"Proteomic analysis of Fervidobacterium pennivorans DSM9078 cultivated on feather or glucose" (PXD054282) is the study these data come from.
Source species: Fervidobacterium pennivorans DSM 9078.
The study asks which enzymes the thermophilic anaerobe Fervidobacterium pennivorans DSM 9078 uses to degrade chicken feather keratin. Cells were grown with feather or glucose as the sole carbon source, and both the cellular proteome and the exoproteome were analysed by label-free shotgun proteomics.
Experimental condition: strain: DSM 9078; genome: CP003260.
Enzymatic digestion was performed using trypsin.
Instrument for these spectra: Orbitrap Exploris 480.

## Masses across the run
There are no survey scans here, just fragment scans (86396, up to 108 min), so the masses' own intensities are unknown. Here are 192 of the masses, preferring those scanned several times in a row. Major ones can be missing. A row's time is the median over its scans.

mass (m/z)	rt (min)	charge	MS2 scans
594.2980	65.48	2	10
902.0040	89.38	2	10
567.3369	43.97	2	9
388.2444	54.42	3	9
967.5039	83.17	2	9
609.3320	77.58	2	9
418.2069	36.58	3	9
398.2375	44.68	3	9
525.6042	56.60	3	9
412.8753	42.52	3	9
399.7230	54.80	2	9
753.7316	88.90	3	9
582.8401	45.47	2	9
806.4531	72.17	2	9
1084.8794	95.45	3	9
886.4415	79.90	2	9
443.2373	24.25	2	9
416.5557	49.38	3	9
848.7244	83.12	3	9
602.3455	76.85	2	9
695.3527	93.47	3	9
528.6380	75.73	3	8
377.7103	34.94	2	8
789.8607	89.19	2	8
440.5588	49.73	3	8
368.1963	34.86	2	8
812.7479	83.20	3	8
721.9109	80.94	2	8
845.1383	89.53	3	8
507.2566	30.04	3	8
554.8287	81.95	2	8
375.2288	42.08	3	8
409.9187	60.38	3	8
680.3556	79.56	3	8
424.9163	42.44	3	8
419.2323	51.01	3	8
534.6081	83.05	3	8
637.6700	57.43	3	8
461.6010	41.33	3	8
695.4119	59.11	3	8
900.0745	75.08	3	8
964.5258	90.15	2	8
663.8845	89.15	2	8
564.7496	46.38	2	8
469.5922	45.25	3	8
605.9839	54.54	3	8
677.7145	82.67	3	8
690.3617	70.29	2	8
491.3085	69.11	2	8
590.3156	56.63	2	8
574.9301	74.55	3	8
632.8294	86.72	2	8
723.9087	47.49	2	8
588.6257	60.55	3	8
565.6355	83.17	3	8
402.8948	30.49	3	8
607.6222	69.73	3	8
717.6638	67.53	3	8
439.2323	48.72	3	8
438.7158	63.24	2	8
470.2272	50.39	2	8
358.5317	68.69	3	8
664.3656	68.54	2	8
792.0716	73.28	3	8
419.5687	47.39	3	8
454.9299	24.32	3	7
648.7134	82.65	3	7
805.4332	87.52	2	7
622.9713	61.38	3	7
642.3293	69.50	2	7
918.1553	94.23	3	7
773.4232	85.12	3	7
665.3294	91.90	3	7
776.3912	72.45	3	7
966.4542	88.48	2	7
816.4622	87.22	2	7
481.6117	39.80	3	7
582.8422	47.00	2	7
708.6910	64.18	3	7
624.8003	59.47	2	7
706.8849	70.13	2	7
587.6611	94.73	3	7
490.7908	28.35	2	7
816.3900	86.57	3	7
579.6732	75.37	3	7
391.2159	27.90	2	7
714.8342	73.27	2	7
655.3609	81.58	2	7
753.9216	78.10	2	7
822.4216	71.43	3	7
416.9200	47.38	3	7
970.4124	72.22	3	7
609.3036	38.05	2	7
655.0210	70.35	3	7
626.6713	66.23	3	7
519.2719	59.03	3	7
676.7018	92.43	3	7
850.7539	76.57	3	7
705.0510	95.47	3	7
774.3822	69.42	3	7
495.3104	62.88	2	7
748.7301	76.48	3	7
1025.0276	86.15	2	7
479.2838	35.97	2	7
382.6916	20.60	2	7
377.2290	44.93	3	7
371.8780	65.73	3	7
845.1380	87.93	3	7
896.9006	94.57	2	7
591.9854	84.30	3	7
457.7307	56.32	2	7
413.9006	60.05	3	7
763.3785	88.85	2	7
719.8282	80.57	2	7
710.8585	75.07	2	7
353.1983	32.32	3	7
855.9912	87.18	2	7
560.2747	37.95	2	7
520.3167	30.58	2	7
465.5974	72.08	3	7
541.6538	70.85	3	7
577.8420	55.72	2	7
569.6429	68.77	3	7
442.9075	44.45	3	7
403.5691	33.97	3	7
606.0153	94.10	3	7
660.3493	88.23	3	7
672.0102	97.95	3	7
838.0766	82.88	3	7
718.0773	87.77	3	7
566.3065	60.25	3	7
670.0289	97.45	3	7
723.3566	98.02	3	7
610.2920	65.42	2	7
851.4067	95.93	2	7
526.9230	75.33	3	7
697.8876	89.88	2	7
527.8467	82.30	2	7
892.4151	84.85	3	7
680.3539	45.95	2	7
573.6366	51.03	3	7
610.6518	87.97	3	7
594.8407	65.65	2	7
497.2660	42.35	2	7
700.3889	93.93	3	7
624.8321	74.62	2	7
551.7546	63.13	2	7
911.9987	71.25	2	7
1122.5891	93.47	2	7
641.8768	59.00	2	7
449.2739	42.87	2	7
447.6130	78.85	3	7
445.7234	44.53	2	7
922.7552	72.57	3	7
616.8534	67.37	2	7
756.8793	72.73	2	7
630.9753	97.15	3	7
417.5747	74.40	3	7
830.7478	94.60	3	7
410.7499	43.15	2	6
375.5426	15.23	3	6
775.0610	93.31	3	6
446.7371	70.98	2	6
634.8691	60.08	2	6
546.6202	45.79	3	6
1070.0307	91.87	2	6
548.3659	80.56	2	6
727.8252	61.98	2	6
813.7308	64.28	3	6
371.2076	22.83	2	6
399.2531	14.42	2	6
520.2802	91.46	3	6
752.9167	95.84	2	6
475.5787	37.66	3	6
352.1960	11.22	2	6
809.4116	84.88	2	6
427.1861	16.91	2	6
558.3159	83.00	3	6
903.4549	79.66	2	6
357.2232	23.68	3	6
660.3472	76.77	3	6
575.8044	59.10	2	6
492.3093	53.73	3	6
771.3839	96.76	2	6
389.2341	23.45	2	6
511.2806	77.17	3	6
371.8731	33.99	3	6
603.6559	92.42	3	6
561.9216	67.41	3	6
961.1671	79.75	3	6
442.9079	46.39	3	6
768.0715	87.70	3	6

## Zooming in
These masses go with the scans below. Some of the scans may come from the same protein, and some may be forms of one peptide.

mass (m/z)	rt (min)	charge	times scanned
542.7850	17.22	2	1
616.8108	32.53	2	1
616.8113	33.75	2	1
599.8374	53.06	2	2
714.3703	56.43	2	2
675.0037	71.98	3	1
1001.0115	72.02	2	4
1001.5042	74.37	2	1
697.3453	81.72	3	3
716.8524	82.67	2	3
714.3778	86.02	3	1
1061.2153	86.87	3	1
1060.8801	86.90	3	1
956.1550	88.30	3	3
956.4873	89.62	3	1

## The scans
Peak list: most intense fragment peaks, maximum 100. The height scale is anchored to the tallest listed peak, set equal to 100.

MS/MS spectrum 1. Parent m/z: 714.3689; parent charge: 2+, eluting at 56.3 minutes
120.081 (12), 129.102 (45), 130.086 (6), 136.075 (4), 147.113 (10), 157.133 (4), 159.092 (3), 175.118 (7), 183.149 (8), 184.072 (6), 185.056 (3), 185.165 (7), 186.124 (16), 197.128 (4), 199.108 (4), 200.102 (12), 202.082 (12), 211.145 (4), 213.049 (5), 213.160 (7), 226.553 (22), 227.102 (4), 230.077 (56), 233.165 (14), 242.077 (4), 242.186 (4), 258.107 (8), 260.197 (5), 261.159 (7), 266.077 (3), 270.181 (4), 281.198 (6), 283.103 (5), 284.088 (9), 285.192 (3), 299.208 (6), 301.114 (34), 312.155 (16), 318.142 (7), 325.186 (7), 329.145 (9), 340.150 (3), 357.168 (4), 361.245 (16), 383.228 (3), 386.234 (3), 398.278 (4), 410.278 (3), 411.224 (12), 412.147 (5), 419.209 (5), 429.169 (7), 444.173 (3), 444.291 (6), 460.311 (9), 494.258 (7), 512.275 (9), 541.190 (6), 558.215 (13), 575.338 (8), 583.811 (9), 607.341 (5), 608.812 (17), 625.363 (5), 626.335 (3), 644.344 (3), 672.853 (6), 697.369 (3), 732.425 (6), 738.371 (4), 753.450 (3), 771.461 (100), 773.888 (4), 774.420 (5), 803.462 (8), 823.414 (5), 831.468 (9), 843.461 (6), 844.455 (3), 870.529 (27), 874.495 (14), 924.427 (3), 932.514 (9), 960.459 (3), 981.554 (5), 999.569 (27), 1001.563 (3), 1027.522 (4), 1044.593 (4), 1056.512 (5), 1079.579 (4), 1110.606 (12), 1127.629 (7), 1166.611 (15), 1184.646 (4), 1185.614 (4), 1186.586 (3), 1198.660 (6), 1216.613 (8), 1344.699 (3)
Ions assigned:
* 147.113 = y1
* 260.197 = y2
* 361.245 = y3
* 460.311 = y4
* 575.338 = y5
* 771.461 = y7
* 386.234 = y7 2+
* 870.529 = y8
* 999.569 = y9
* 1127.629 = y10
* 1198.660 = y11
* 230.077 = b2
* 301.114 = b3
* 429.169 = b4
* 558.215 = b5
* 129.102 = y1-H2O
* 130.086 = y1-NH3
* 242.186 = y2-H2O
* 753.450 = y7-H2O
* 981.554 = y9-H2O
* 1110.606 = y10-NH3
* 213.049 = b2-NH3
* 283.103 = b3-H2O
* 284.088 = b3-NH3
* 412.147 = b4-NH3
* 541.190 = b5-NH3
* 202.082 = a2
* 197.128 = VP internal
* 200.102 = AQ internal
* 258.107 = QE internal
* 312.155 = PVD internal
* 329.145 = AQE internal
* 411.224 = VPVD internal
* 444.173 = DAQE internal
Top hit: NDAQEVPVDVTLK (99%)
Protein: Fibronectin type-III domain-containing protein (Ferpe_1845, H9UEF3)

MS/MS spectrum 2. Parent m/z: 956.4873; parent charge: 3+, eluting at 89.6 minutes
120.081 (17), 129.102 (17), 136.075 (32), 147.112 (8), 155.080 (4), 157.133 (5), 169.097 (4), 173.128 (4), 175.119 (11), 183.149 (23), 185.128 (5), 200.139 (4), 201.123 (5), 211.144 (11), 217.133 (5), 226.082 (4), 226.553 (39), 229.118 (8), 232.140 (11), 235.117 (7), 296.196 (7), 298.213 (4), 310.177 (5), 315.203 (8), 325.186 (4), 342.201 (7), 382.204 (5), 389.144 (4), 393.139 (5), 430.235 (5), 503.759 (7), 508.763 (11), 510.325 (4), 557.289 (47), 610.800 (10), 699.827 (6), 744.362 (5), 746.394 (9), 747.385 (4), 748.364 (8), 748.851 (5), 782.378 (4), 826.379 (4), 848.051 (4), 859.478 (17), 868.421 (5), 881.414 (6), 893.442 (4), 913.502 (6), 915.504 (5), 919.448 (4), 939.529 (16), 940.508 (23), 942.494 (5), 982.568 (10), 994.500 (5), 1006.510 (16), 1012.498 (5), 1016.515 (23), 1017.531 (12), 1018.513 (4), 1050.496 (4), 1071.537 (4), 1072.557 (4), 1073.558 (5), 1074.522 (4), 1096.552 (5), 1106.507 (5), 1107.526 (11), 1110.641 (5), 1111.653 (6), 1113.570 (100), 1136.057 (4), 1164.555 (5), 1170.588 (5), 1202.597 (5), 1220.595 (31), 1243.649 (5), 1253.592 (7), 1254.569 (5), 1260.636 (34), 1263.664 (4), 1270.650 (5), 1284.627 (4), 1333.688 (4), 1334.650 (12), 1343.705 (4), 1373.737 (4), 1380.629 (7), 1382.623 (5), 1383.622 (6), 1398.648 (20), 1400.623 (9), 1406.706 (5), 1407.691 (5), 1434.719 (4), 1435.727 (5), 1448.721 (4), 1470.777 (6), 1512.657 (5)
Ions assigned:
* 147.112 = y1
* 310.177 = y2
* 744.362 = y6
* 881.414 = y7
* 994.500 = y8
* 1220.595 = y10
* 610.800 = y10 2+
* 1333.688 = y11
* 1434.719 = y12
* 229.118 = b2
* 342.201 = b3
* 1270.650 = b11
* 129.102 = y1-H2O
* 1106.507 = y9-NH3
* 1202.597 = y10-H2O
* 201.123 = a2
* 120.081 = imm. F
* 136.075 = imm. Y
* 1435.727 = y12 13C
Top hit: LDLVDKLETNEYTLPQ(deam)LHFGTEYK (90%)
Protein: Fibronectin type-III domain-containing protein (Ferpe_1845, H9UEF3)

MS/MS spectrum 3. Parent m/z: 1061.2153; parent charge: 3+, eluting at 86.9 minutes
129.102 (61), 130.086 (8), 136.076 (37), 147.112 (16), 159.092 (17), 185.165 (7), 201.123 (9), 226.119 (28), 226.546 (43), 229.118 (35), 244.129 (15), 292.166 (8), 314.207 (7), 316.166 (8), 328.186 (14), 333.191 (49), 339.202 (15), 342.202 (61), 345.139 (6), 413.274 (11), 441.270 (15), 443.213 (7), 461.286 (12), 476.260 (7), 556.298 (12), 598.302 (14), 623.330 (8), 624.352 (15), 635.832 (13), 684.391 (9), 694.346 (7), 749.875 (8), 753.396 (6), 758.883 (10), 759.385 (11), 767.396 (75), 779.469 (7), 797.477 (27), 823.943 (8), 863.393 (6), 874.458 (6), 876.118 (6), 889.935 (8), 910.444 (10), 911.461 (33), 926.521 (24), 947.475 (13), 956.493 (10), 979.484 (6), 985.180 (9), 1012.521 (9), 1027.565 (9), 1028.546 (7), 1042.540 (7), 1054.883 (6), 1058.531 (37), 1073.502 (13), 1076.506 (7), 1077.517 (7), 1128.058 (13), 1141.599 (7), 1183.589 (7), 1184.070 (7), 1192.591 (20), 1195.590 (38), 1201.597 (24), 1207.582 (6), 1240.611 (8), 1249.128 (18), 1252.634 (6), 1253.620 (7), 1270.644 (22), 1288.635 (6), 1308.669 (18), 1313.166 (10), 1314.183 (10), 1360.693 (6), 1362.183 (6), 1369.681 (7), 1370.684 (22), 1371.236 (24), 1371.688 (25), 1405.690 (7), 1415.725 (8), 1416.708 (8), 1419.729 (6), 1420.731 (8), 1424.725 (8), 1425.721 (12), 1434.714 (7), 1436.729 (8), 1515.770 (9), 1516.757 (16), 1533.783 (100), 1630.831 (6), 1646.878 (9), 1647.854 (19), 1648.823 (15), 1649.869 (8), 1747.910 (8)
Ions assigned:
* 147.112 = y1
* 333.191 = y2
* 461.286 = y3
* 624.352 = y4
* 753.396 = y5
* 911.461 = y7
* 1058.531 = y8
* 1195.590 = y9
* 598.302 = y9 2+
* 1308.669 = y10
* 1436.729 = y11
* 1533.783 = y12
* 767.396 = y12 2+
* 1646.878 = y13
* 823.943 = y13 2+
* 1747.910 = y14
* 874.458 = y14 2+
* 1128.058 = y18 2+
* 1192.591 = y19 2+
* 1249.128 = y20 2+
* 1313.166 = y21 2+
* 1370.684 = y22 2+
* 229.118 = b2
* 342.202 = b3
* 441.270 = b4
* 556.298 = b5
* 684.391 = b6
* 797.477 = b7
* 926.521 = b8
* 1027.565 = b9
* 1141.599 = b10
* 1270.644 = b11
* 635.832 = b11 2+
* 1647.854 = b14
* 1360.693 = b23 2+
* 1424.725 = b24 2+
* 129.102 = y1-H2O
* 130.086 = y1-NH3
* 316.166 = y2-NH3
* 1515.770 = y12-H2O
* 947.475 = y15-NH3 2+
* 1183.589 = y19-H2O 2+
* 1184.070 = y19-NH3 2+
* 1240.611 = y20-NH3 2+
* 1362.183 = y22-NH3 2+
* 779.469 = b7-H2O
* 1252.634 = b11-H2O
* 1253.620 = b11-NH3
* 1415.725 = b12-H2O
* 1416.708 = b12-NH3
* 1516.757 = b13-H2O
* 758.883 = b13-H2O 2+
* 1630.831 = b14-NH3
* 201.123 = a2
* 314.207 = a3
* 413.274 = a4
* 1054.883 = precursor-H2O 3+
* 226.119 = PQ internal
* 244.129 = DK internal
* 292.166 = YK internal
* 328.186 = DLV internal
* 339.202 = LPQ internal
* 345.139 = ETN internal
* 443.213 = DLVD internal
* 476.260 = PQLH internal
* 623.330 = PQLHF internal
* 136.076 = imm. Y
* 159.092 = imm. W
* 759.385 = b13-H2O 2+ 13C
Top hit: LDLVDKLETNEYTLPQLHFGTEYKWK with an M+1 precursor (99%)
Protein: Fibronectin type-III domain-containing protein (Ferpe_1845, H9UEF3)

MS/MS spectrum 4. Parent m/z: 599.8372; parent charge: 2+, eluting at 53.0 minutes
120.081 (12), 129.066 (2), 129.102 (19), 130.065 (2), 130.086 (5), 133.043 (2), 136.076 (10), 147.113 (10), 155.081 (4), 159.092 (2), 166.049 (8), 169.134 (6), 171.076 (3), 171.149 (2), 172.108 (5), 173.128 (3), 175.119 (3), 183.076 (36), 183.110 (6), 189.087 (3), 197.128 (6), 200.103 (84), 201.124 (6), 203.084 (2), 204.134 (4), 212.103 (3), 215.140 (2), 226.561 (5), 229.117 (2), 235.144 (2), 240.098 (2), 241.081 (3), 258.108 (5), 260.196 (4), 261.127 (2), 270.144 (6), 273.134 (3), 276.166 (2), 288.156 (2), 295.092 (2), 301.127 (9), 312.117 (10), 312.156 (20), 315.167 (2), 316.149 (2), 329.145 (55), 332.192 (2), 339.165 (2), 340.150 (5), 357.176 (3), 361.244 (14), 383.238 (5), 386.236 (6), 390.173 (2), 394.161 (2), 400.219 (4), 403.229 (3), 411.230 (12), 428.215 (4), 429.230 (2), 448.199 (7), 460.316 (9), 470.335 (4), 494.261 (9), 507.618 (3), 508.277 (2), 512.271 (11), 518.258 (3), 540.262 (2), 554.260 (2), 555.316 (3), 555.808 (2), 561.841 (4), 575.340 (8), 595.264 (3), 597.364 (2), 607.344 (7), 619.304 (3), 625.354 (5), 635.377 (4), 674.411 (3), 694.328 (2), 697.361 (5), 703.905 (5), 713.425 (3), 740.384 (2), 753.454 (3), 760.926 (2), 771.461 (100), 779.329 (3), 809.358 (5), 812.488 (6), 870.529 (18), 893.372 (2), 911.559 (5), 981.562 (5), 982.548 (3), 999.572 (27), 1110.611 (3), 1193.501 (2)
Compared with scan 1, this peptide measures about 229.06 Da lighter. Recurring here: that scan's y2, y3, y4, y5, y7, y7 2+, y8 and y9. Shifted by that mass: scan 1's b4 to 200.103 (b2 here), b5 to 329.145 (b3 here).
Ions assigned:
* 147.113 = y1
* 260.196 = y2
* 361.244 = y3
* 460.316 = y4
* 575.340 = y5
* 674.411 = y6
* 771.461 = y7
* 386.236 = y7 2+
* 870.529 = y8
* 999.572 = y9
* 200.103 = b2
* 329.145 = b3
* 428.215 = b4
* 129.102 = y1-H2O
* 130.086 = y1-NH3
* 753.454 = y7-H2O
* 981.562 = y9-H2O
* 982.548 = y9-NH3
* 1110.611 = y10-NH3
* 555.316 = y10-H2O 2+
* 555.808 = y10-NH3 2+
* 183.076 = b2-NH3
* 312.117 = b3-NH3
* 172.108 = a2
* 400.219 = a4
* 169.134 = VP-CO internal
* 173.128 = VT-CO internal
* 197.128 = VP internal
* 201.124 = VT internal
* 215.140 = TL internal
* 229.117 = EV internal
* 240.098 = QE-H2O internal
* 258.108 = QE internal
* 312.156 = PVD internal
* 316.149 = DVT internal
* 339.165 = QEV-H2O internal
* 357.176 = QEV internal
* 512.271 = PVDVT internal
* 625.354 = PVDVTL internal
Top hit: AQEVPVDVTLK (99%)
Protein: Fibronectin type-III domain-containing protein (Ferpe_1845, H9UEF3)

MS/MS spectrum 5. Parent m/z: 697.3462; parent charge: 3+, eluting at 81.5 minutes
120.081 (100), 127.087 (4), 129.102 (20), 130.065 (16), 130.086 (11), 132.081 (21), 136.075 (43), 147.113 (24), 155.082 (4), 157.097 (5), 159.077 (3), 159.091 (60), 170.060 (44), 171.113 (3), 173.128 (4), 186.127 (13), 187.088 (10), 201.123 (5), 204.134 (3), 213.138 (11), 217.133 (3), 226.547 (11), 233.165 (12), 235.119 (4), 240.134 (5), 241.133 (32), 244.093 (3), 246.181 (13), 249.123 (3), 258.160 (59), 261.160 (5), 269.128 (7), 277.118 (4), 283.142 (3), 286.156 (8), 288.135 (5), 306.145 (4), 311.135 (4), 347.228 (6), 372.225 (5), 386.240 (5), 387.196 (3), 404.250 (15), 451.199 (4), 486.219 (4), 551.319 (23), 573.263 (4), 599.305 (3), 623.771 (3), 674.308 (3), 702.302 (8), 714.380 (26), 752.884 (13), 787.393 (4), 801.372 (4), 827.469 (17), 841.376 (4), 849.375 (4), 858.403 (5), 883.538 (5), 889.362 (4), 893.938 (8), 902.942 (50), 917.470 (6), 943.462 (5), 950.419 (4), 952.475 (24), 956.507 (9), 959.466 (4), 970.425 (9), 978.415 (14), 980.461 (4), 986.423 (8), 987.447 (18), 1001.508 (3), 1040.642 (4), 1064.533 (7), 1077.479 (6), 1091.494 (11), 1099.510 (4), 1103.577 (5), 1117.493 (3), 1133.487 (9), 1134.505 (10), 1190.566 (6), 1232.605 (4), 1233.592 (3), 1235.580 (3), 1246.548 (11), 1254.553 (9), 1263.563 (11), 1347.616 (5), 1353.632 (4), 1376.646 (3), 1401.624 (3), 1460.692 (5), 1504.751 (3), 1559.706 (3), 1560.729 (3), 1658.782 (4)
Ions assigned:
* 147.113 = y1
* 246.181 = y2
* 347.228 = y3
* 404.250 = y4
* 551.319 = y5
* 714.380 = y6
* 827.469 = y7
* 956.507 = y8
* 1103.577 = y9
* 902.942 = y15 2+
* 952.475 = y16 2+
* 286.156 = b2
* 858.403 = b7
* 987.447 = b8
* 1263.563 = b10
* 1376.646 = b11
* 129.102 = y1-H2O
* 130.086 = y1-NH3
* 386.240 = y4-H2O
* 893.938 = y15-H2O 2+
* 943.462 = y16-H2O 2+
* 841.376 = b7-NH3
* 970.425 = b8-NH3
* 1117.493 = b9-NH3
* 623.771 = b10-NH3 2+
* 258.160 = a2
* 159.077 = GT internal
* 173.128 = TV-CO internal
* 201.123 = TV internal
* 249.123 = EF-CO internal
* 277.118 = EF internal
* 288.135 = FGT-H2O internal
* 306.145 = FGT internal
* 120.081 = imm. F
* 136.075 = imm. Y
* 159.091 = imm. W
Top hit: WVSERAEEFELYFGTVK (99%)
Protein: Fibronectin type-III domain-containing protein (Ferpe_1845, H9UEF3)

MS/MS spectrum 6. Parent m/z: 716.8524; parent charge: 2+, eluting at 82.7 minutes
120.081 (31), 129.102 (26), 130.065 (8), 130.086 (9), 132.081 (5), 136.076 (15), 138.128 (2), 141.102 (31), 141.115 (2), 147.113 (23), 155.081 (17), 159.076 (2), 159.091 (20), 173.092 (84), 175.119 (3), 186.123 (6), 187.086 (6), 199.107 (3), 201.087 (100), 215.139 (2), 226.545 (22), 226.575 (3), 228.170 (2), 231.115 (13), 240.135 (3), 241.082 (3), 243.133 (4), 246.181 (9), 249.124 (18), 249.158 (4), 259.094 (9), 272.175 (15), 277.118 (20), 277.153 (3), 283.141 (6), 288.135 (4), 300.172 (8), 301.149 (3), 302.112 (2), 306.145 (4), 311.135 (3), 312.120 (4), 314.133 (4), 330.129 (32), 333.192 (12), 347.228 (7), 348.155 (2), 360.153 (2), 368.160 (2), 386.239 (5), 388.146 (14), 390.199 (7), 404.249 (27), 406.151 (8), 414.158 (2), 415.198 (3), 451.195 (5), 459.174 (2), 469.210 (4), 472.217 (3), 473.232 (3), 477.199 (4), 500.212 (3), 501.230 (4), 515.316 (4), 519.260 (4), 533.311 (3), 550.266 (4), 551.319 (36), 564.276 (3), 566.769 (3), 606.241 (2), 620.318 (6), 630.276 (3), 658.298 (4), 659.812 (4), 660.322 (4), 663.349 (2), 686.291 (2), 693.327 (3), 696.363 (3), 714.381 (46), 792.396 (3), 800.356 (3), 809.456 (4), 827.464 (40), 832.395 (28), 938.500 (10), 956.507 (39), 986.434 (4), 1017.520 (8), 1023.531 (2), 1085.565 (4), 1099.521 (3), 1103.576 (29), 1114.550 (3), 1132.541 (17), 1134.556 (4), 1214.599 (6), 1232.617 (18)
Relative to scan 5, the neutral mass is about 657.33 Da lighter. The peaks in common include that scan's y2, y3, y4, y5, y6, y7, y8 and y9. Shifted by that mass: scan 5's b8 to 330.129 (b3 here), b10 to 606.241 (b5 here).
Ions assigned:
* 147.113 = y1
* 246.181 = y2
* 347.228 = y3
* 404.249 = y4
* 551.319 = y5
* 714.381 = y6
* 827.464 = y7
* 956.507 = y8
* 1103.576 = y9
* 1232.617 = y10
* 201.087 = b2
* 330.129 = b3
* 477.199 = b4
* 606.241 = b5
* 129.102 = y1-H2O
* 130.086 = y1-NH3
* 228.170 = y2-H2O
* 386.239 = y4-H2O
* 533.311 = y5-H2O
* 696.363 = y6-H2O
* 809.456 = y7-H2O
* 938.500 = y8-H2O
* 1085.565 = y9-H2O
* 1214.599 = y10-H2O
* 312.120 = b3-H2O
* 173.092 = a2
* 159.076 = GT internal
* 215.139 = EL-CO internal
* 241.082 = EE-H2O internal
* 243.133 = EL internal
* 249.124 = EF-CO internal
* 249.158 = LY-CO internal
* 259.094 = EE internal
* 277.118 = EF internal
* 277.153 = LY internal
* 288.135 = FGT-H2O internal
* 306.145 = FGT internal
* 368.160 = YFG internal
* 390.199 = FEL internal
* 469.210 = YFGT internal
* 120.081 = imm. F
* 136.076 = imm. Y
Top hit: AEEFELYFGTVK (99%)
Protein: Fibronectin type-III domain-containing protein (Ferpe_1845, H9UEF3)

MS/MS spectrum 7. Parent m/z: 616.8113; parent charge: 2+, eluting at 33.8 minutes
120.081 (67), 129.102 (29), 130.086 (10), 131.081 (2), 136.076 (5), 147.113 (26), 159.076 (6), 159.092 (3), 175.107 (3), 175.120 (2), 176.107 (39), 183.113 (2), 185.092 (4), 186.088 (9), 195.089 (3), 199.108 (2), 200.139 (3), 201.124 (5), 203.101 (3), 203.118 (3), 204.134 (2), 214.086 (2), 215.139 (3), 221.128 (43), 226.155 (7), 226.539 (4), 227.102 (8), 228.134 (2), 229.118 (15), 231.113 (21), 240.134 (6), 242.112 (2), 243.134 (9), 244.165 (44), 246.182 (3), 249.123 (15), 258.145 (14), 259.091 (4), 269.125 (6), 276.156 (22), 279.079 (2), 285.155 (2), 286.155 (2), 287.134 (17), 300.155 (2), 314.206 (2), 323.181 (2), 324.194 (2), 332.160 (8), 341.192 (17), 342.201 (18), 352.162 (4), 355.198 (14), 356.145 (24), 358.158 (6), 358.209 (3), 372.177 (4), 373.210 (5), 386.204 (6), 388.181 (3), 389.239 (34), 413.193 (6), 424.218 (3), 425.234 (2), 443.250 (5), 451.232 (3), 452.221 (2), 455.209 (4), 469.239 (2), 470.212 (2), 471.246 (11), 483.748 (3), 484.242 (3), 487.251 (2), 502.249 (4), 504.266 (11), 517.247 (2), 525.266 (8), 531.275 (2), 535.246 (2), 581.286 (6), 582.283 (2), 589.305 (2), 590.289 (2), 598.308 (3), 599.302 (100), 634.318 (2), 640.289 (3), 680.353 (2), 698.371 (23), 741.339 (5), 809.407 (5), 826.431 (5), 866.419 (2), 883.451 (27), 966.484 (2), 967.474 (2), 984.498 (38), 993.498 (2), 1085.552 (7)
Ions assigned:
* 147.113 = y1
* 244.165 = y2
* 373.210 = y3
* 502.249 = y4
* 599.302 = y5
* 300.155 = y5 2+
* 698.371 = y6
* 826.431 = y7
* 883.451 = y8
* 984.498 = y9
* 1085.552 = y10
* 249.123 = b2
* 535.246 = b5
* 634.318 = b6
* 129.102 = y1-H2O
* 130.086 = y1-NH3
* 226.155 = y2-H2O
* 355.198 = y3-H2O
* 484.242 = y4-H2O
* 581.286 = y5-H2O
* 809.407 = y7-NH3
* 866.419 = y8-NH3
* 966.484 = y9-H2O
* 967.474 = y9-NH3
* 483.748 = y9-H2O 2+
* 231.113 = b2-H2O
* 332.160 = b3-H2O
* 221.128 = a2
* 131.081 = TG-CO internal
* 159.076 = TG internal
* 175.107 = TT-CO internal
* 185.092 = TT-H2O internal
* 186.088 = GQ internal
* 199.108 = PE-CO internal
* 200.139 = QV-CO internal
* 203.101 = TT internal
* 227.102 = PE internal
* 228.134 = QV internal
* 259.091 = EQ(deam) internal
* 269.125 = TGQ-H2O internal
* 285.155 = GQV internal
* 287.134 = TGQ internal
* 356.145 = PEQ(deam) internal
* 386.204 = TGQV internal
* 388.181 = TTGQ internal
* 120.081 = imm. F
Top hit: FTTGQVPEQ(deam)PK (99%)
Protein: Fibronectin type-III domain-containing protein (Ferpe_1845, H9UEF3)

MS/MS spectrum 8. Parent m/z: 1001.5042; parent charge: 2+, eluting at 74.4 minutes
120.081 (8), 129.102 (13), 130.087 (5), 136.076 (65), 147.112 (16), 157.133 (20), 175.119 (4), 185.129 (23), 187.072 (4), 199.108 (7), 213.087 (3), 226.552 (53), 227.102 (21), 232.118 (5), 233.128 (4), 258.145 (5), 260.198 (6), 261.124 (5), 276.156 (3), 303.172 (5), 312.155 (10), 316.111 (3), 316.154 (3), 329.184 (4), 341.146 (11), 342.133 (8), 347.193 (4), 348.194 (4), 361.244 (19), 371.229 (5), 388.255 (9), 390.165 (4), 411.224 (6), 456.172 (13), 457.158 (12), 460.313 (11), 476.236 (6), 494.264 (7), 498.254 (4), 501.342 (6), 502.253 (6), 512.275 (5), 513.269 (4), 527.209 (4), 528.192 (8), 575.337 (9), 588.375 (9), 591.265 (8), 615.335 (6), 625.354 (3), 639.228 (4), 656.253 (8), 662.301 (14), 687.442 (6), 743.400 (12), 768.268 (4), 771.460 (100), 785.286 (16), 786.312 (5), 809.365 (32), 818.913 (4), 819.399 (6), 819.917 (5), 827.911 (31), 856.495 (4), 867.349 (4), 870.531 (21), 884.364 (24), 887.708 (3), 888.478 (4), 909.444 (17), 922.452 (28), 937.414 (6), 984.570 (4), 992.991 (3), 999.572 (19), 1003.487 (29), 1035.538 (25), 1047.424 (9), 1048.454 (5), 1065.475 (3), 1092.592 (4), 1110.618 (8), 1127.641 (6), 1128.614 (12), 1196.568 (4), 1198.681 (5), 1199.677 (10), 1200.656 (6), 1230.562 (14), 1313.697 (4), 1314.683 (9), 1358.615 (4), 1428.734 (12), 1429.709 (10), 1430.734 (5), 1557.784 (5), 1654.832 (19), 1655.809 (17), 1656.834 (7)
Relative to scan 1, this peptide measures about 574.27 Da heavier. Shared peaks include that scan's y3, y4, y5, y7, y8, y9, y10 and y11.
Ions assigned:
* 147.112 = y1
* 260.198 = y2
* 361.244 = y3
* 460.313 = y4
* 575.337 = y5
* 771.460 = y7
* 870.531 = y8
* 999.572 = y9
* 1127.641 = y10
* 1198.681 = y11
* 1313.697 = y12
* 1428.734 = y13
* 1557.784 = y14
* 1654.832 = y15
* 827.911 = y15 2+
* 909.444 = y16 2+
* 185.129 = b2
* 348.194 = b3
* 129.102 = y1-H2O
* 130.087 = y1-NH3
* 1110.618 = y10-NH3
* 818.913 = y15-H2O 2+
* 819.399 = y15-NH3 2+
* 157.133 = a2
* 992.991 = precursor-NH3 2+
* 312.155 = PVD internal
* 316.154 = DVT internal
* 390.165 = YPE internal
* 411.224 = VPVD internal
* 457.158 = PEN(deam)D internal
* 512.275 = PVDVT internal
* 528.192 = PEN(deam)DA internal
* 625.354 = PVDVTL internal
* 656.253 = PEN(deam)DAQ internal
* 136.076 = imm. Y
Top hit: AIYPEN(deam)DAQEVPVDVTLK (85%); AIYPENDAQ(deam)EVPVDVTLK (10%)
The fragments leave the site open.
Protein: Fibronectin type-III domain-containing protein (Ferpe_1845, H9UEF3)

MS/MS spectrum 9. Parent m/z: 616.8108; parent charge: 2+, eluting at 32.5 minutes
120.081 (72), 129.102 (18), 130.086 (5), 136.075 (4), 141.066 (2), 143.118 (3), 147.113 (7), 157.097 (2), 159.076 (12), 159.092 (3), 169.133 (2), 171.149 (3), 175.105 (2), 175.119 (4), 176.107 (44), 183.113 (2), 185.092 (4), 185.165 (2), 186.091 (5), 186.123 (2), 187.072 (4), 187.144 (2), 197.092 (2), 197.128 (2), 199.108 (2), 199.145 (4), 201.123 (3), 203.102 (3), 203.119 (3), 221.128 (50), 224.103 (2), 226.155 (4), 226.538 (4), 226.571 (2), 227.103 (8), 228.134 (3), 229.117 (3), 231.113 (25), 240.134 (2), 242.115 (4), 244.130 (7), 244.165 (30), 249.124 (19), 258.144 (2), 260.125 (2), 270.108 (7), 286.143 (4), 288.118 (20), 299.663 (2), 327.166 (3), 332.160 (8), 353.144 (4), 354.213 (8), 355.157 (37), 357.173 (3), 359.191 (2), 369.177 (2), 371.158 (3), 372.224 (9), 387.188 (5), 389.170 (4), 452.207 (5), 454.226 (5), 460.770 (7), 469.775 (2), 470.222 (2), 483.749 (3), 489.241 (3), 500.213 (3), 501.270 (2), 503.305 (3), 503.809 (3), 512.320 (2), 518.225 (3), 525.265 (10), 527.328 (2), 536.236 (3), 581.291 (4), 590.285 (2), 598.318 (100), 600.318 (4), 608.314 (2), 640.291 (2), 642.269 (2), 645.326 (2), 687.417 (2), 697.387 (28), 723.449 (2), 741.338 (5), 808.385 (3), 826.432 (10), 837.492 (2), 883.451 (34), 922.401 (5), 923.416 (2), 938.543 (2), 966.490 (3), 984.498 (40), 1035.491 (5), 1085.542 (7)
Same precursor as scan 7. A modification may sit on another residue here, which would move the fragments between the two sites. Shared peaks include that scan's b2, y1, y2, y7, y8, y9 and y10.
Ions assigned:
* 147.113 = y1
* 244.165 = y2
* 372.224 = y3
* 501.270 = y4
* 598.318 = y5
* 299.663 = y5 2+
* 697.387 = y6
* 826.432 = y7
* 883.451 = y8
* 984.498 = y9
* 1085.542 = y10
* 249.124 = b2
* 536.236 = b5
* 129.102 = y1-H2O
* 130.086 = y1-NH3
* 226.155 = y2-H2O
* 354.213 = y3-H2O
* 581.291 = y5-NH3
* 966.490 = y9-H2O
* 483.749 = y9-H2O 2+
* 231.113 = b2-H2O
* 332.160 = b3-H2O
* 518.225 = b5-H2O
* 221.128 = a2
* 141.066 = TG-H2O internal
* 159.076 = TG internal
* 169.133 = VP-CO internal
* 185.092 = TT-H2O internal
* 187.072 = GQ(deam) internal
* 197.128 = VP internal
* 199.108 = PE-CO internal
* 201.123 = Q(deam)V-CO internal
* 203.102 = TT internal
* 227.103 = PE internal
* 229.117 = Q(deam)V internal
* 242.115 = TTG-H2O internal
* 260.125 = TTG internal
* 270.108 = TGQ(deam)-H2O internal
* 288.118 = TGQ(deam) internal
* 387.188 = TGQ(deam)V internal
* 454.226 = VPEQ internal
* 120.081 = imm. F
Top hit: FTTGQ(deam)VPEQPK (99%)
Protein: Fibronectin type-III domain-containing protein (Ferpe_1845, H9UEF3)

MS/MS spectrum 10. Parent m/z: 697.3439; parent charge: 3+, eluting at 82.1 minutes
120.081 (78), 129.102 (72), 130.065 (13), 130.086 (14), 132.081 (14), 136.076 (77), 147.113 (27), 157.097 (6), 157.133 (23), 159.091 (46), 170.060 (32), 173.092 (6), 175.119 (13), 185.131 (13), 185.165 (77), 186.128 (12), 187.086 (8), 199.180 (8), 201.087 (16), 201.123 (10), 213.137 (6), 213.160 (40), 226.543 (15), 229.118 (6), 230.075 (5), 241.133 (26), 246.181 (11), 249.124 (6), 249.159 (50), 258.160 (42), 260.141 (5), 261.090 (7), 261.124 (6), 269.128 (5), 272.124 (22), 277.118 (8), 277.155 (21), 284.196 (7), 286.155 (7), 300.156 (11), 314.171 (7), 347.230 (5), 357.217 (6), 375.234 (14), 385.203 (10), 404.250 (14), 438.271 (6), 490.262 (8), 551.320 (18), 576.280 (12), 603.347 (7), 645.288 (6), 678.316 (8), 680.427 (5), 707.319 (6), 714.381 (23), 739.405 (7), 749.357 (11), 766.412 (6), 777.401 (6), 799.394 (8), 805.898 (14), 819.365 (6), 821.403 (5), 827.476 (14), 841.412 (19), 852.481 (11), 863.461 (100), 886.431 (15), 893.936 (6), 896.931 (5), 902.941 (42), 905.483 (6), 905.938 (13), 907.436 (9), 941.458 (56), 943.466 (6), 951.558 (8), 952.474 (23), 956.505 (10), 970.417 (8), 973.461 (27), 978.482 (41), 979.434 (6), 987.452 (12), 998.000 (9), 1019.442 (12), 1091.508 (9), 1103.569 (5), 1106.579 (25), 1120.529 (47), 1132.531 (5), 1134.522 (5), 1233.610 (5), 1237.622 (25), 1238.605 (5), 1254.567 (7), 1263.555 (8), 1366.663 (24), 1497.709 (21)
Same precursor as scan 5. Recurring here: scan 5's y3, y4, y5, y6, y8, y9, y15 2+ and y16 2+.
Ions assigned:
* 147.113 = y1
* 246.181 = y2
* 347.230 = y3
* 404.250 = y4
* 551.320 = y5
* 714.381 = y6
* 956.505 = y8
* 1103.569 = y9
* 902.941 = y15 2+
* 952.474 = y16 2+
* 286.155 = b2
* 987.452 = b8
* 1134.522 = b9
* 1263.555 = b10
* 129.102 = y1-H2O
* 130.086 = y1-NH3
* 893.936 = y15-H2O 2+
* 943.466 = y16-H2O 2+
* 970.417 = b8-NH3
* 258.160 = a2
* 120.081 = imm. F
* 136.076 = imm. Y
* 159.091 = imm. W
Top hit: WVSERAEEFELYFGTVK (99%)
Protein: Fibronectin type-III domain-containing protein (Ferpe_1845, H9UEF3)
Likely co-fragmented peptide: IGVKPEDIVMVSIMPC(cam)TAK, 3+, precursor 696.70. Ions: y5 576.280, y6 707.319, b8 852.481, y8 907.436

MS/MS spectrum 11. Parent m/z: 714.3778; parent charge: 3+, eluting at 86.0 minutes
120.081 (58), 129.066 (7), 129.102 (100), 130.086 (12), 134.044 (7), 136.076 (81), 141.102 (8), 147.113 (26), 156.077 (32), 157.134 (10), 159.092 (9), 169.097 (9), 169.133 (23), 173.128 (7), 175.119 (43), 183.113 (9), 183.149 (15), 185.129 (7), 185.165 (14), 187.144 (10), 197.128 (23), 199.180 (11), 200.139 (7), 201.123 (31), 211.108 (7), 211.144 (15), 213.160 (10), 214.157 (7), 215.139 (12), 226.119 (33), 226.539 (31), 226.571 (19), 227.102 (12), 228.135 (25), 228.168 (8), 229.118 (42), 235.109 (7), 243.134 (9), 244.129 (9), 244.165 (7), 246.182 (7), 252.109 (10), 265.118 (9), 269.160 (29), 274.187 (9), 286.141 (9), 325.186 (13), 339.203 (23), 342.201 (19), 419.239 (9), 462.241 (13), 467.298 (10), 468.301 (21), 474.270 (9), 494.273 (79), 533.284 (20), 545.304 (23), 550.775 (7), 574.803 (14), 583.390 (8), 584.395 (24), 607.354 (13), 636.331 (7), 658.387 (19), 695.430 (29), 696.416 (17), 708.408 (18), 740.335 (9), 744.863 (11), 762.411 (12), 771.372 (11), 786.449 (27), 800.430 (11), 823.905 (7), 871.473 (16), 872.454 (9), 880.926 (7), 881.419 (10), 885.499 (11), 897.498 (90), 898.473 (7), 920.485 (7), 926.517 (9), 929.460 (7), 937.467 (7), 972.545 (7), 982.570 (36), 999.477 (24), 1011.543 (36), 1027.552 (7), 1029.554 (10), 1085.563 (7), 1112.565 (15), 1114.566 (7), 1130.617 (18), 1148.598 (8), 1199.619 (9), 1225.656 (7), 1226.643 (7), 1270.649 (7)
Relative to scan 2, the neutral mass is about 726.33 Da lighter. The peaks in common include that scan's b2, b3 and b11. Moved by the same mass: scan 2's y10 to 494.273 (y4 here), y11 to 607.354 (y5 here), y12 to 708.408 (y6 here).
Ions assigned:
* 156.077 = y1
* 269.160 = y2
* 494.273 = y4
* 607.354 = y5
* 708.408 = y6
* 871.473 = y7
* 229.118 = b2
* 342.201 = b3
* 926.517 = b8
* 1270.649 = b11
* 211.108 = b2-H2O
* 201.123 = a2
* 339.203 = LPQ internal
* 136.076 = imm. Y
Top hit: LDLVDKLETNEYTLPQLH (99%)
Protein: Fibronectin type-III domain-containing protein (Ferpe_1845, H9UEF3)

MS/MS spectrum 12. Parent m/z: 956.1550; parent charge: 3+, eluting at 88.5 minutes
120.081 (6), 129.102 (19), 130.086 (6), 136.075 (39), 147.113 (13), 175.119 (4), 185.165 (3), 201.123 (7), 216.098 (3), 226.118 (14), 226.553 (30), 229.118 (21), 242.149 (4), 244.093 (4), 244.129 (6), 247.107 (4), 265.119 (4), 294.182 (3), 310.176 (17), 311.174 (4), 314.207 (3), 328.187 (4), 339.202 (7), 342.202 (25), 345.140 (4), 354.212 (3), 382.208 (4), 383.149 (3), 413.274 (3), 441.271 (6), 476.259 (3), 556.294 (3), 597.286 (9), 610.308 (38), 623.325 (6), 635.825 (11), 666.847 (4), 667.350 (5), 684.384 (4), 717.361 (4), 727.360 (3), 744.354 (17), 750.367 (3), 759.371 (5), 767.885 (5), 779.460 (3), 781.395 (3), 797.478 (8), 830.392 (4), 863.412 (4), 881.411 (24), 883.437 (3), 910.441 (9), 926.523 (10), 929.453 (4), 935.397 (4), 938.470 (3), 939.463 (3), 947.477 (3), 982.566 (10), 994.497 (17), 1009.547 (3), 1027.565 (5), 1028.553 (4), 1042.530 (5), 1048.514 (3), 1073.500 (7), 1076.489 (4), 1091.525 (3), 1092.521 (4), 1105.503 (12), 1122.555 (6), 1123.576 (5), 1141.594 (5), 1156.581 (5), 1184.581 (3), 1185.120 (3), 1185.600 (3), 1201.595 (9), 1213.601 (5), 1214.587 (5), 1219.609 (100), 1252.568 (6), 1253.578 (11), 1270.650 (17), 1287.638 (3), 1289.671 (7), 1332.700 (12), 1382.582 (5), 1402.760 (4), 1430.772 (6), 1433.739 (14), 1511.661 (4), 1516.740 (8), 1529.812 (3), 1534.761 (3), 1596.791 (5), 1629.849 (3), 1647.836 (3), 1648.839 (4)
Compared with scan 2, the neutral mass is about 1.00 Da lighter. The peaks in common include that scan's b2, b3, b11, y1, y2, y6, y7 and y8. Moved by the same mass, divided by the ion's charge: that scan's y10 to 1219.609, y10 2+ to 610.308, y11 to 1332.700.
Ions assigned:
* 147.113 = y1
* 310.176 = y2
* 597.286 = y5
* 744.354 = y6
* 881.411 = y7
* 994.497 = y8
* 1122.555 = y9
* 1219.609 = y10
* 610.308 = y10 2+
* 1332.700 = y11
* 666.847 = y11 2+
* 1596.791 = y13
* 1213.601 = y20 2+
* 229.118 = b2
* 342.202 = b3
* 441.271 = b4
* 556.294 = b5
* 684.384 = b6
* 797.478 = b7
* 926.523 = b8
* 1027.565 = b9
* 1141.594 = b10
* 1270.650 = b11
* 635.825 = b11 2+
* 717.361 = b12 2+
* 1534.761 = b13
* 767.885 = b13 2+
* 1647.836 = b14
* 129.102 = y1-H2O
* 130.086 = y1-NH3
* 1201.595 = y10-H2O
* 779.460 = b7-H2O
* 1009.547 = b9-H2O
* 1516.740 = b13-H2O
* 759.371 = b13-NH3 2+
* 1629.849 = b14-H2O
* 201.123 = a2
* 314.207 = a3
* 413.274 = a4
* 216.098 = TN internal
* 226.118 = PQ internal
* 242.149 = QL internal
* 244.093 = NE internal
* 244.129 = DK internal
* 247.107 = YT-H2O internal
* 265.119 = YT internal
* 328.187 = DLV internal
* 339.202 = LPQ internal
* 345.140 = ETN internal
* 476.259 = PQLH internal
* 623.325 = PQLHF internal
* 120.081 = imm. F
* 136.075 = imm. Y
* 667.350 = y11 2+ 13C
* 1648.839 = b14 13C
Top hit: LDLVDKLETNEYTLPQLHFGTEYK (99%)
Protein: Fibronectin type-III domain-containing protein (Ferpe_1845, H9UEF3)

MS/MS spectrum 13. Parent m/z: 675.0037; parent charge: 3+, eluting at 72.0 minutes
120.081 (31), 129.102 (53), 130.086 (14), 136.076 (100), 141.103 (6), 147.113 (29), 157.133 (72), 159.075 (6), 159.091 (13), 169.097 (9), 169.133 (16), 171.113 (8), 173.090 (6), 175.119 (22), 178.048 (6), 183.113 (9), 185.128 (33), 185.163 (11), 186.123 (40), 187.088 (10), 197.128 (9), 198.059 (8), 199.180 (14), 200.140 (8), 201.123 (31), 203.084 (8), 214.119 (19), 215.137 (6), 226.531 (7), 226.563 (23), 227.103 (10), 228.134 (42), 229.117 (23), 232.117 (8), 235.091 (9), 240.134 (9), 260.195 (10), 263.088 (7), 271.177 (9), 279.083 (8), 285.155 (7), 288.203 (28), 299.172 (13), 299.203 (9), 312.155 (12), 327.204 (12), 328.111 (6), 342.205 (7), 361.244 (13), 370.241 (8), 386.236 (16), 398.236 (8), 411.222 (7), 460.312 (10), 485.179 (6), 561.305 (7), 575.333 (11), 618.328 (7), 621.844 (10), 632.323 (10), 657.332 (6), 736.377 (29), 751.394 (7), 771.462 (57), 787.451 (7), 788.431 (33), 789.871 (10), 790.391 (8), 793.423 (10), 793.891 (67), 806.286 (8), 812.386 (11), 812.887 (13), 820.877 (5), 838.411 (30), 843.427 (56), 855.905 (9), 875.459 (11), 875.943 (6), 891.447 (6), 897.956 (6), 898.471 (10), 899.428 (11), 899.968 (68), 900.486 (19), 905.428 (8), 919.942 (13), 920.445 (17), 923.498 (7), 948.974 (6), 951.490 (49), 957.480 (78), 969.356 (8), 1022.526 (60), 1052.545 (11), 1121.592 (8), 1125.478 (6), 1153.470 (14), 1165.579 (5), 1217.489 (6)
Relative to scan 8, the neutral mass is about 21.00 Da heavier. Recurring here: that scan's b2, y1, y2, y3, y4, y5 and y7. Moved by the same mass, divided by the ion's charge: that scan's y15 2+ to 838.411, y16 2+ to 919.942.
Ions assigned:
* 147.113 = y1
* 260.195 = y2
* 361.244 = y3
* 460.312 = y4
* 575.333 = y5
* 771.462 = y7
* 386.236 = y7 2+
* 838.411 = y15 2+
* 919.942 = y16 2+
* 185.128 = b2
* 1153.470 = b10
* 129.102 = y1-H2O
* 130.086 = y1-NH3
* 157.133 = a2
* 1125.478 = a10
* 312.155 = PVD internal
* 411.222 = VPVD internal
* 136.076 = imm. Y
* 920.445 = y16 2+ 13C
Top hit: AIYPENDAQEVPVDVTLK and a sodium ion in place of a proton (+21.982 Da), position not fixed by the fragments (90%)
Protein: Fibronectin type-III domain-containing protein (Ferpe_1845, H9UEF3)

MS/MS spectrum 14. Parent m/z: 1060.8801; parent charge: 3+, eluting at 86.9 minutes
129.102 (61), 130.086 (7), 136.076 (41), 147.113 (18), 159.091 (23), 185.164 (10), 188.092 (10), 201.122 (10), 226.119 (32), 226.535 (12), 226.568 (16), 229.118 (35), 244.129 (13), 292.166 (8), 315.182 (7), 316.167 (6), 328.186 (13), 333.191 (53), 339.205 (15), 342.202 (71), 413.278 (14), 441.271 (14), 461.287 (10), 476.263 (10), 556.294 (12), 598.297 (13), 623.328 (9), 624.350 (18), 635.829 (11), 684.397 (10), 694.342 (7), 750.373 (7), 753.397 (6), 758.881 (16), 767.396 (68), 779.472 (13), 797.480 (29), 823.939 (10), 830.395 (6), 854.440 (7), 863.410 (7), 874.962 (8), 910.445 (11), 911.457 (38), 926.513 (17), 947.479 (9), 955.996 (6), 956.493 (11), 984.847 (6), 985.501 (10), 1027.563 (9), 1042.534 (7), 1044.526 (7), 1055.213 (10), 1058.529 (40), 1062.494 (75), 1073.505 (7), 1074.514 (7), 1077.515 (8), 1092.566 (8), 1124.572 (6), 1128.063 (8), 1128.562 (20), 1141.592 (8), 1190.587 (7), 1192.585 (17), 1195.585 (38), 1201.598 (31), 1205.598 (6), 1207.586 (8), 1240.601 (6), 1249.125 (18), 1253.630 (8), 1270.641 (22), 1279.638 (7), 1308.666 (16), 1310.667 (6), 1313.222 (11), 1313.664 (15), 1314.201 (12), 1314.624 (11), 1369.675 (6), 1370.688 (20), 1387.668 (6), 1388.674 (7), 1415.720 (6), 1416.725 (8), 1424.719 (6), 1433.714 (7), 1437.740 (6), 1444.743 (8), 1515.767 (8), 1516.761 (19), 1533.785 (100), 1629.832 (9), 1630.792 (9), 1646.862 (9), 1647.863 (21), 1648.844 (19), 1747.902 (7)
Compared with scan 12, this peptide measures about 314.18 Da heavier. The peaks in common include that scan's b7, b8, b9, b10, b11, b11 2+, b14 and y1. Moved by the same mass: that scan's y2 to 624.350 (y4 here), y5 to 911.457 (y7 here), y6 to 1058.529 (y8 here), y7 to 1195.585 (y9 here), y8 to 1308.666 (y10 here).
Ions assigned:
* 147.113 = y1
* 333.191 = y2
* 461.287 = y3
* 624.350 = y4
* 753.397 = y5
* 854.440 = y6
* 911.457 = y7
* 1058.529 = y8
* 1195.585 = y9
* 598.297 = y9 2+
* 1308.666 = y10
* 1533.785 = y12
* 767.396 = y12 2+
* 1646.862 = y13
* 823.939 = y13 2+
* 1747.902 = y14
* 955.996 = y15 2+
* 1128.063 = y18 2+
* 1192.585 = y19 2+
* 1249.125 = y20 2+
* 1370.688 = y22 2+
* 984.847 = y24 3+
* 229.118 = b2
* 342.202 = b3
* 441.271 = b4
* 556.294 = b5
* 684.397 = b6
* 797.480 = b7
* 926.513 = b8
* 1027.563 = b9
* 1141.592 = b10
* 1270.641 = b11
* 635.829 = b11 2+
* 1433.714 = b12
* 1647.863 = b14
* 1424.719 = b24 2+
* 129.102 = y1-H2O
* 130.086 = y1-NH3
* 315.182 = y2-H2O
* 316.167 = y2-NH3
* 1515.767 = y12-H2O
* 947.479 = y15-NH3 2+
* 1240.601 = y20-NH3 2+
* 779.472 = b7-H2O
* 1124.572 = b10-NH3
* 1253.630 = b11-NH3
* 1415.720 = b12-H2O
* 1516.761 = b13-H2O
* 758.881 = b13-H2O 2+
* 1629.832 = b14-H2O
* 1205.598 = b21-H2O 2+
* 201.122 = a2
* 413.278 = a4
* 1055.213 = precursor-NH3 3+
* 226.119 = PQ internal
* 244.129 = DK internal
* 292.166 = YK internal
* 328.186 = DLV internal
* 339.205 = LPQ internal
* 476.263 = PQLH internal
* 623.328 = PQLHF internal
* 136.076 = imm. Y
* 159.091 = imm. W
* 956.493 = y15 2+ 13C
* 1128.562 = y18 2+ 13C
* 1416.725 = b12-H2O 13C
Top hit: LDLVDKLETNEYTLPQLHFGTEYKWK (99%)
Protein: Fibronectin type-III domain-containing protein (Ferpe_1845, H9UEF3)

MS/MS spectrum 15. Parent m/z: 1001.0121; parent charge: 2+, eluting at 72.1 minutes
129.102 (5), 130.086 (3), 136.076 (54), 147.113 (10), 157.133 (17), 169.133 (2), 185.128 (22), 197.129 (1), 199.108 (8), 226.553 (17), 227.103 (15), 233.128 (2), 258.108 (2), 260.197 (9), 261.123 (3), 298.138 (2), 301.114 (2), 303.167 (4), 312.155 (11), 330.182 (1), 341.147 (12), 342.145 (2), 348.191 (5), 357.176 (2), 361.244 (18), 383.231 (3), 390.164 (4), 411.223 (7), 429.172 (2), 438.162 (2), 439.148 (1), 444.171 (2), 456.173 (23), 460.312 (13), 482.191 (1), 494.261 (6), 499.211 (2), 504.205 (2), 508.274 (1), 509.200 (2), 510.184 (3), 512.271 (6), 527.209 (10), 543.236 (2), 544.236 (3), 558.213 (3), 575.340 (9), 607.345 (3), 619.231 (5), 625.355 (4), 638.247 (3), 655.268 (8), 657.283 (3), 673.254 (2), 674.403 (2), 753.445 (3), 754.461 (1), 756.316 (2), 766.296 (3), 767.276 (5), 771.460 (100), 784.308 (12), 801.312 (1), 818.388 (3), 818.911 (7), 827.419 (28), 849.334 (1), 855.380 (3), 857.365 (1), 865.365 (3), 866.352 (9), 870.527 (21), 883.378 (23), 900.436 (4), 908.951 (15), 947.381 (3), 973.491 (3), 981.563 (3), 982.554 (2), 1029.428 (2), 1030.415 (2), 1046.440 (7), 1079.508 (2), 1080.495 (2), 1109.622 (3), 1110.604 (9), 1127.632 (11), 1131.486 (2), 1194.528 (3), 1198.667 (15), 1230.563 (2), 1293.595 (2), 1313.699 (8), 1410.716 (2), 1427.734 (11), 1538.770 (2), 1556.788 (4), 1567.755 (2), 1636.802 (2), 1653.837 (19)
Against scan 8, the neutral mass is about 0.98 Da lighter. Recurring here: that scan's y3, y4, y5, y7, y8, y10, y11 and y12. Shifted by that mass, divided by the ion's charge: that scan's y13 to 1427.734, y14 to 1556.788, y15 to 1653.837, y15 2+ to 827.419, y16 2+ to 908.951.
Ions assigned:
* 147.113 = y1
* 260.197 = y2
* 361.244 = y3
* 460.312 = y4
* 575.340 = y5
* 674.403 = y6
* 771.460 = y7
* 870.527 = y8
* 1127.632 = y10
* 1198.667 = y11
* 1313.699 = y12
* 1427.734 = y13
* 1556.788 = y14
* 1653.837 = y15
* 827.419 = y15 2+
* 908.951 = y16 2+
* 185.128 = b2
* 348.191 = b3
* 1131.486 = b10
* 1230.563 = b11
* 129.102 = y1-H2O
* 130.086 = y1-NH3
* 753.445 = y7-H2O
* 981.563 = y9-H2O
* 1109.622 = y10-H2O
* 1110.604 = y10-NH3
* 1410.716 = y13-NH3
* 1538.770 = y14-H2O
* 1636.802 = y15-NH3
* 818.911 = y15-NH3 2+
* 900.436 = y16-NH3 2+
* 330.182 = b3-H2O
* 857.365 = b8-NH3
* 157.133 = a2
* 169.133 = VP-CO internal
* 197.129 = VP internal
* 199.108 = PE-CO internal
* 227.103 = PE internal
* 233.128 = YP-CO internal
* 258.108 = QE internal
* 261.123 = YP internal
* 301.114 = NDA internal
* 312.155 = PVD internal
* 341.147 = PEN internal
* 357.176 = QEV internal
* 390.164 = YPE internal
* 411.223 = VPVD internal
* 429.172 = NDAQ internal
* 444.171 = DAQE internal
* 456.173 = PEND internal
* 504.205 = YPEN internal
* 512.271 = PVDVT internal
* 527.209 = PENDA internal
* 625.355 = PVDVTL internal
* 655.268 = PENDAQ internal
* 136.076 = imm. Y
Top hit: AIYPENDAQEVPVDVTLK (99%)
Protein: Fibronectin type-III domain-containing protein (Ferpe_1845, H9UEF3)

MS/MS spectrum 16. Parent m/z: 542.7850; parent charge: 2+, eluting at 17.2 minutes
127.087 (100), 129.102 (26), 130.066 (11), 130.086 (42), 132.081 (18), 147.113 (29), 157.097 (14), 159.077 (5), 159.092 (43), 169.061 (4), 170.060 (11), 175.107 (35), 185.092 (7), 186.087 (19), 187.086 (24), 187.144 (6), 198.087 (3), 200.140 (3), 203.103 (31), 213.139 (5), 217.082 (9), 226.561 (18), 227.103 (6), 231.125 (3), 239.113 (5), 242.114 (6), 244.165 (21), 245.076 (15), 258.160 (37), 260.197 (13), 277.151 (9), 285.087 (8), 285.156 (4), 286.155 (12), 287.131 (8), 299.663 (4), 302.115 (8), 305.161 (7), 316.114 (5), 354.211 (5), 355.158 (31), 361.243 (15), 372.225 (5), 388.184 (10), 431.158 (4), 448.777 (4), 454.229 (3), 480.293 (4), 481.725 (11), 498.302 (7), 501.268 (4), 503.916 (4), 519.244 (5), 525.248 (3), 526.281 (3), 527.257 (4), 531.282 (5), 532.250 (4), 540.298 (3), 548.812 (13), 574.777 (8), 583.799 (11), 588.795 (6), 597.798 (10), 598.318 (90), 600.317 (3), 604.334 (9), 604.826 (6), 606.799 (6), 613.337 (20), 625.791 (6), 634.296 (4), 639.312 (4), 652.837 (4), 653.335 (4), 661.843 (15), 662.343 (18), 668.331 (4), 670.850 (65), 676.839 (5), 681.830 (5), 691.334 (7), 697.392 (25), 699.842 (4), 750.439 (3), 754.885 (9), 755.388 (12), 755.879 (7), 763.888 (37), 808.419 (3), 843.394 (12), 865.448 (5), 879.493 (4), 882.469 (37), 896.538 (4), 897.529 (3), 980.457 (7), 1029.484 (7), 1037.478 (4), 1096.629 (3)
Relative to scan 9, the neutral mass is about 148.05 Da lighter. Shared peaks include that scan's y1, y2, y3, y4, y5, y5 2+ and y6. Moved by the same mass: that scan's b5 to 388.184 (b4 here).
Ions assigned:
* 147.113 = y1
* 244.165 = y2
* 372.225 = y3
* 501.268 = y4
* 598.318 = y5
* 299.663 = y5 2+
* 697.392 = y6
* 882.469 = y8
* 203.103 = b2
* 388.184 = b4
* 129.102 = y1-H2O
* 130.086 = y1-NH3
* 354.211 = y3-H2O
* 808.419 = y7-NH3
* 865.448 = y8-NH3
* 185.092 = b2-H2O
* 242.114 = b3-H2O
* 175.107 = a2
* 285.156 = GQV internal
* 454.229 = QVPE internal
Top hit: TTGQVPEQPK (99%)
Protein: Fibronectin type-III domain-containing protein (Ferpe_1845, H9UEF3)

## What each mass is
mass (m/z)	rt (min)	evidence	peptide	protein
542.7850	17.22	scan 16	TTGQVPEQPK	Fibronectin type-III domain-containing protein (H9UEF3)
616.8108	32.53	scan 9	FTTGQ(deam)VPEQPK	Fibronectin type-III domain-containing protein (H9UEF3)
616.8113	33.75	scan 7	FTTGQVPEQ(deam)PK	Fibronectin type-III domain-containing protein (H9UEF3)
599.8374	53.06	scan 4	AQEVPVDVTLK	Fibronectin type-III domain-containing protein (H9UEF3)
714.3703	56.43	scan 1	NDAQEVPVDVTLK	Fibronectin type-III domain-containing protein (H9UEF3)
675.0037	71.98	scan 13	AIYPENDAQEVPVDVTLK, carrying a sodium ion in place of a proton (+21.982 Da) at an undetermined site	Fibronectin type-III domain-containing protein (H9UEF3)
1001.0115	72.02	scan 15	AIYPENDAQEVPVDVTLK	Fibronectin type-III domain-containing protein (H9UEF3)
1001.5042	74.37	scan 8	AIYPEN(deam)DAQEVPVDVTLK (site uncertain)	Fibronectin type-III domain-containing protein (H9UEF3)
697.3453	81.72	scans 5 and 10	WVSERAEEFELYFGTVK	Fibronectin type-III domain-containing protein (H9UEF3)
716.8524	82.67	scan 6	AEEFELYFGTVK	Fibronectin type-III domain-containing protein (H9UEF3)
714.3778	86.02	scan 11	LDLVDKLETNEYTLPQLH	Fibronectin type-III domain-containing protein (H9UEF3)
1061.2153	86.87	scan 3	LDLVDKLETNEYTLPQLHFGTEYKWK with an M+1 precursor	Fibronectin type-III domain-containing protein (H9UEF3)
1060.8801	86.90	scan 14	LDLVDKLETNEYTLPQLHFGTEYKWK	Fibronectin type-III domain-containing protein (H9UEF3)
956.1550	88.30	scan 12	LDLVDKLETNEYTLPQLHFGTEYK	Fibronectin type-III domain-containing protein (H9UEF3)
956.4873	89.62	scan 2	LDLVDKLETNEYTLPQ(deam)LHFGTEYK	Fibronectin type-III domain-containing protein (H9UEF3)

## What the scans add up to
- Scans 1, 2, 3, 4, 5, 6, 7, 8, 9, 10, 11, 12, 13, 14, 15 and 16: 10 peptides of Fibronectin type-III domain-containing protein (Ferpe_1845, H9UEF3). These scans cover residues 641-712 of its 1131 residues.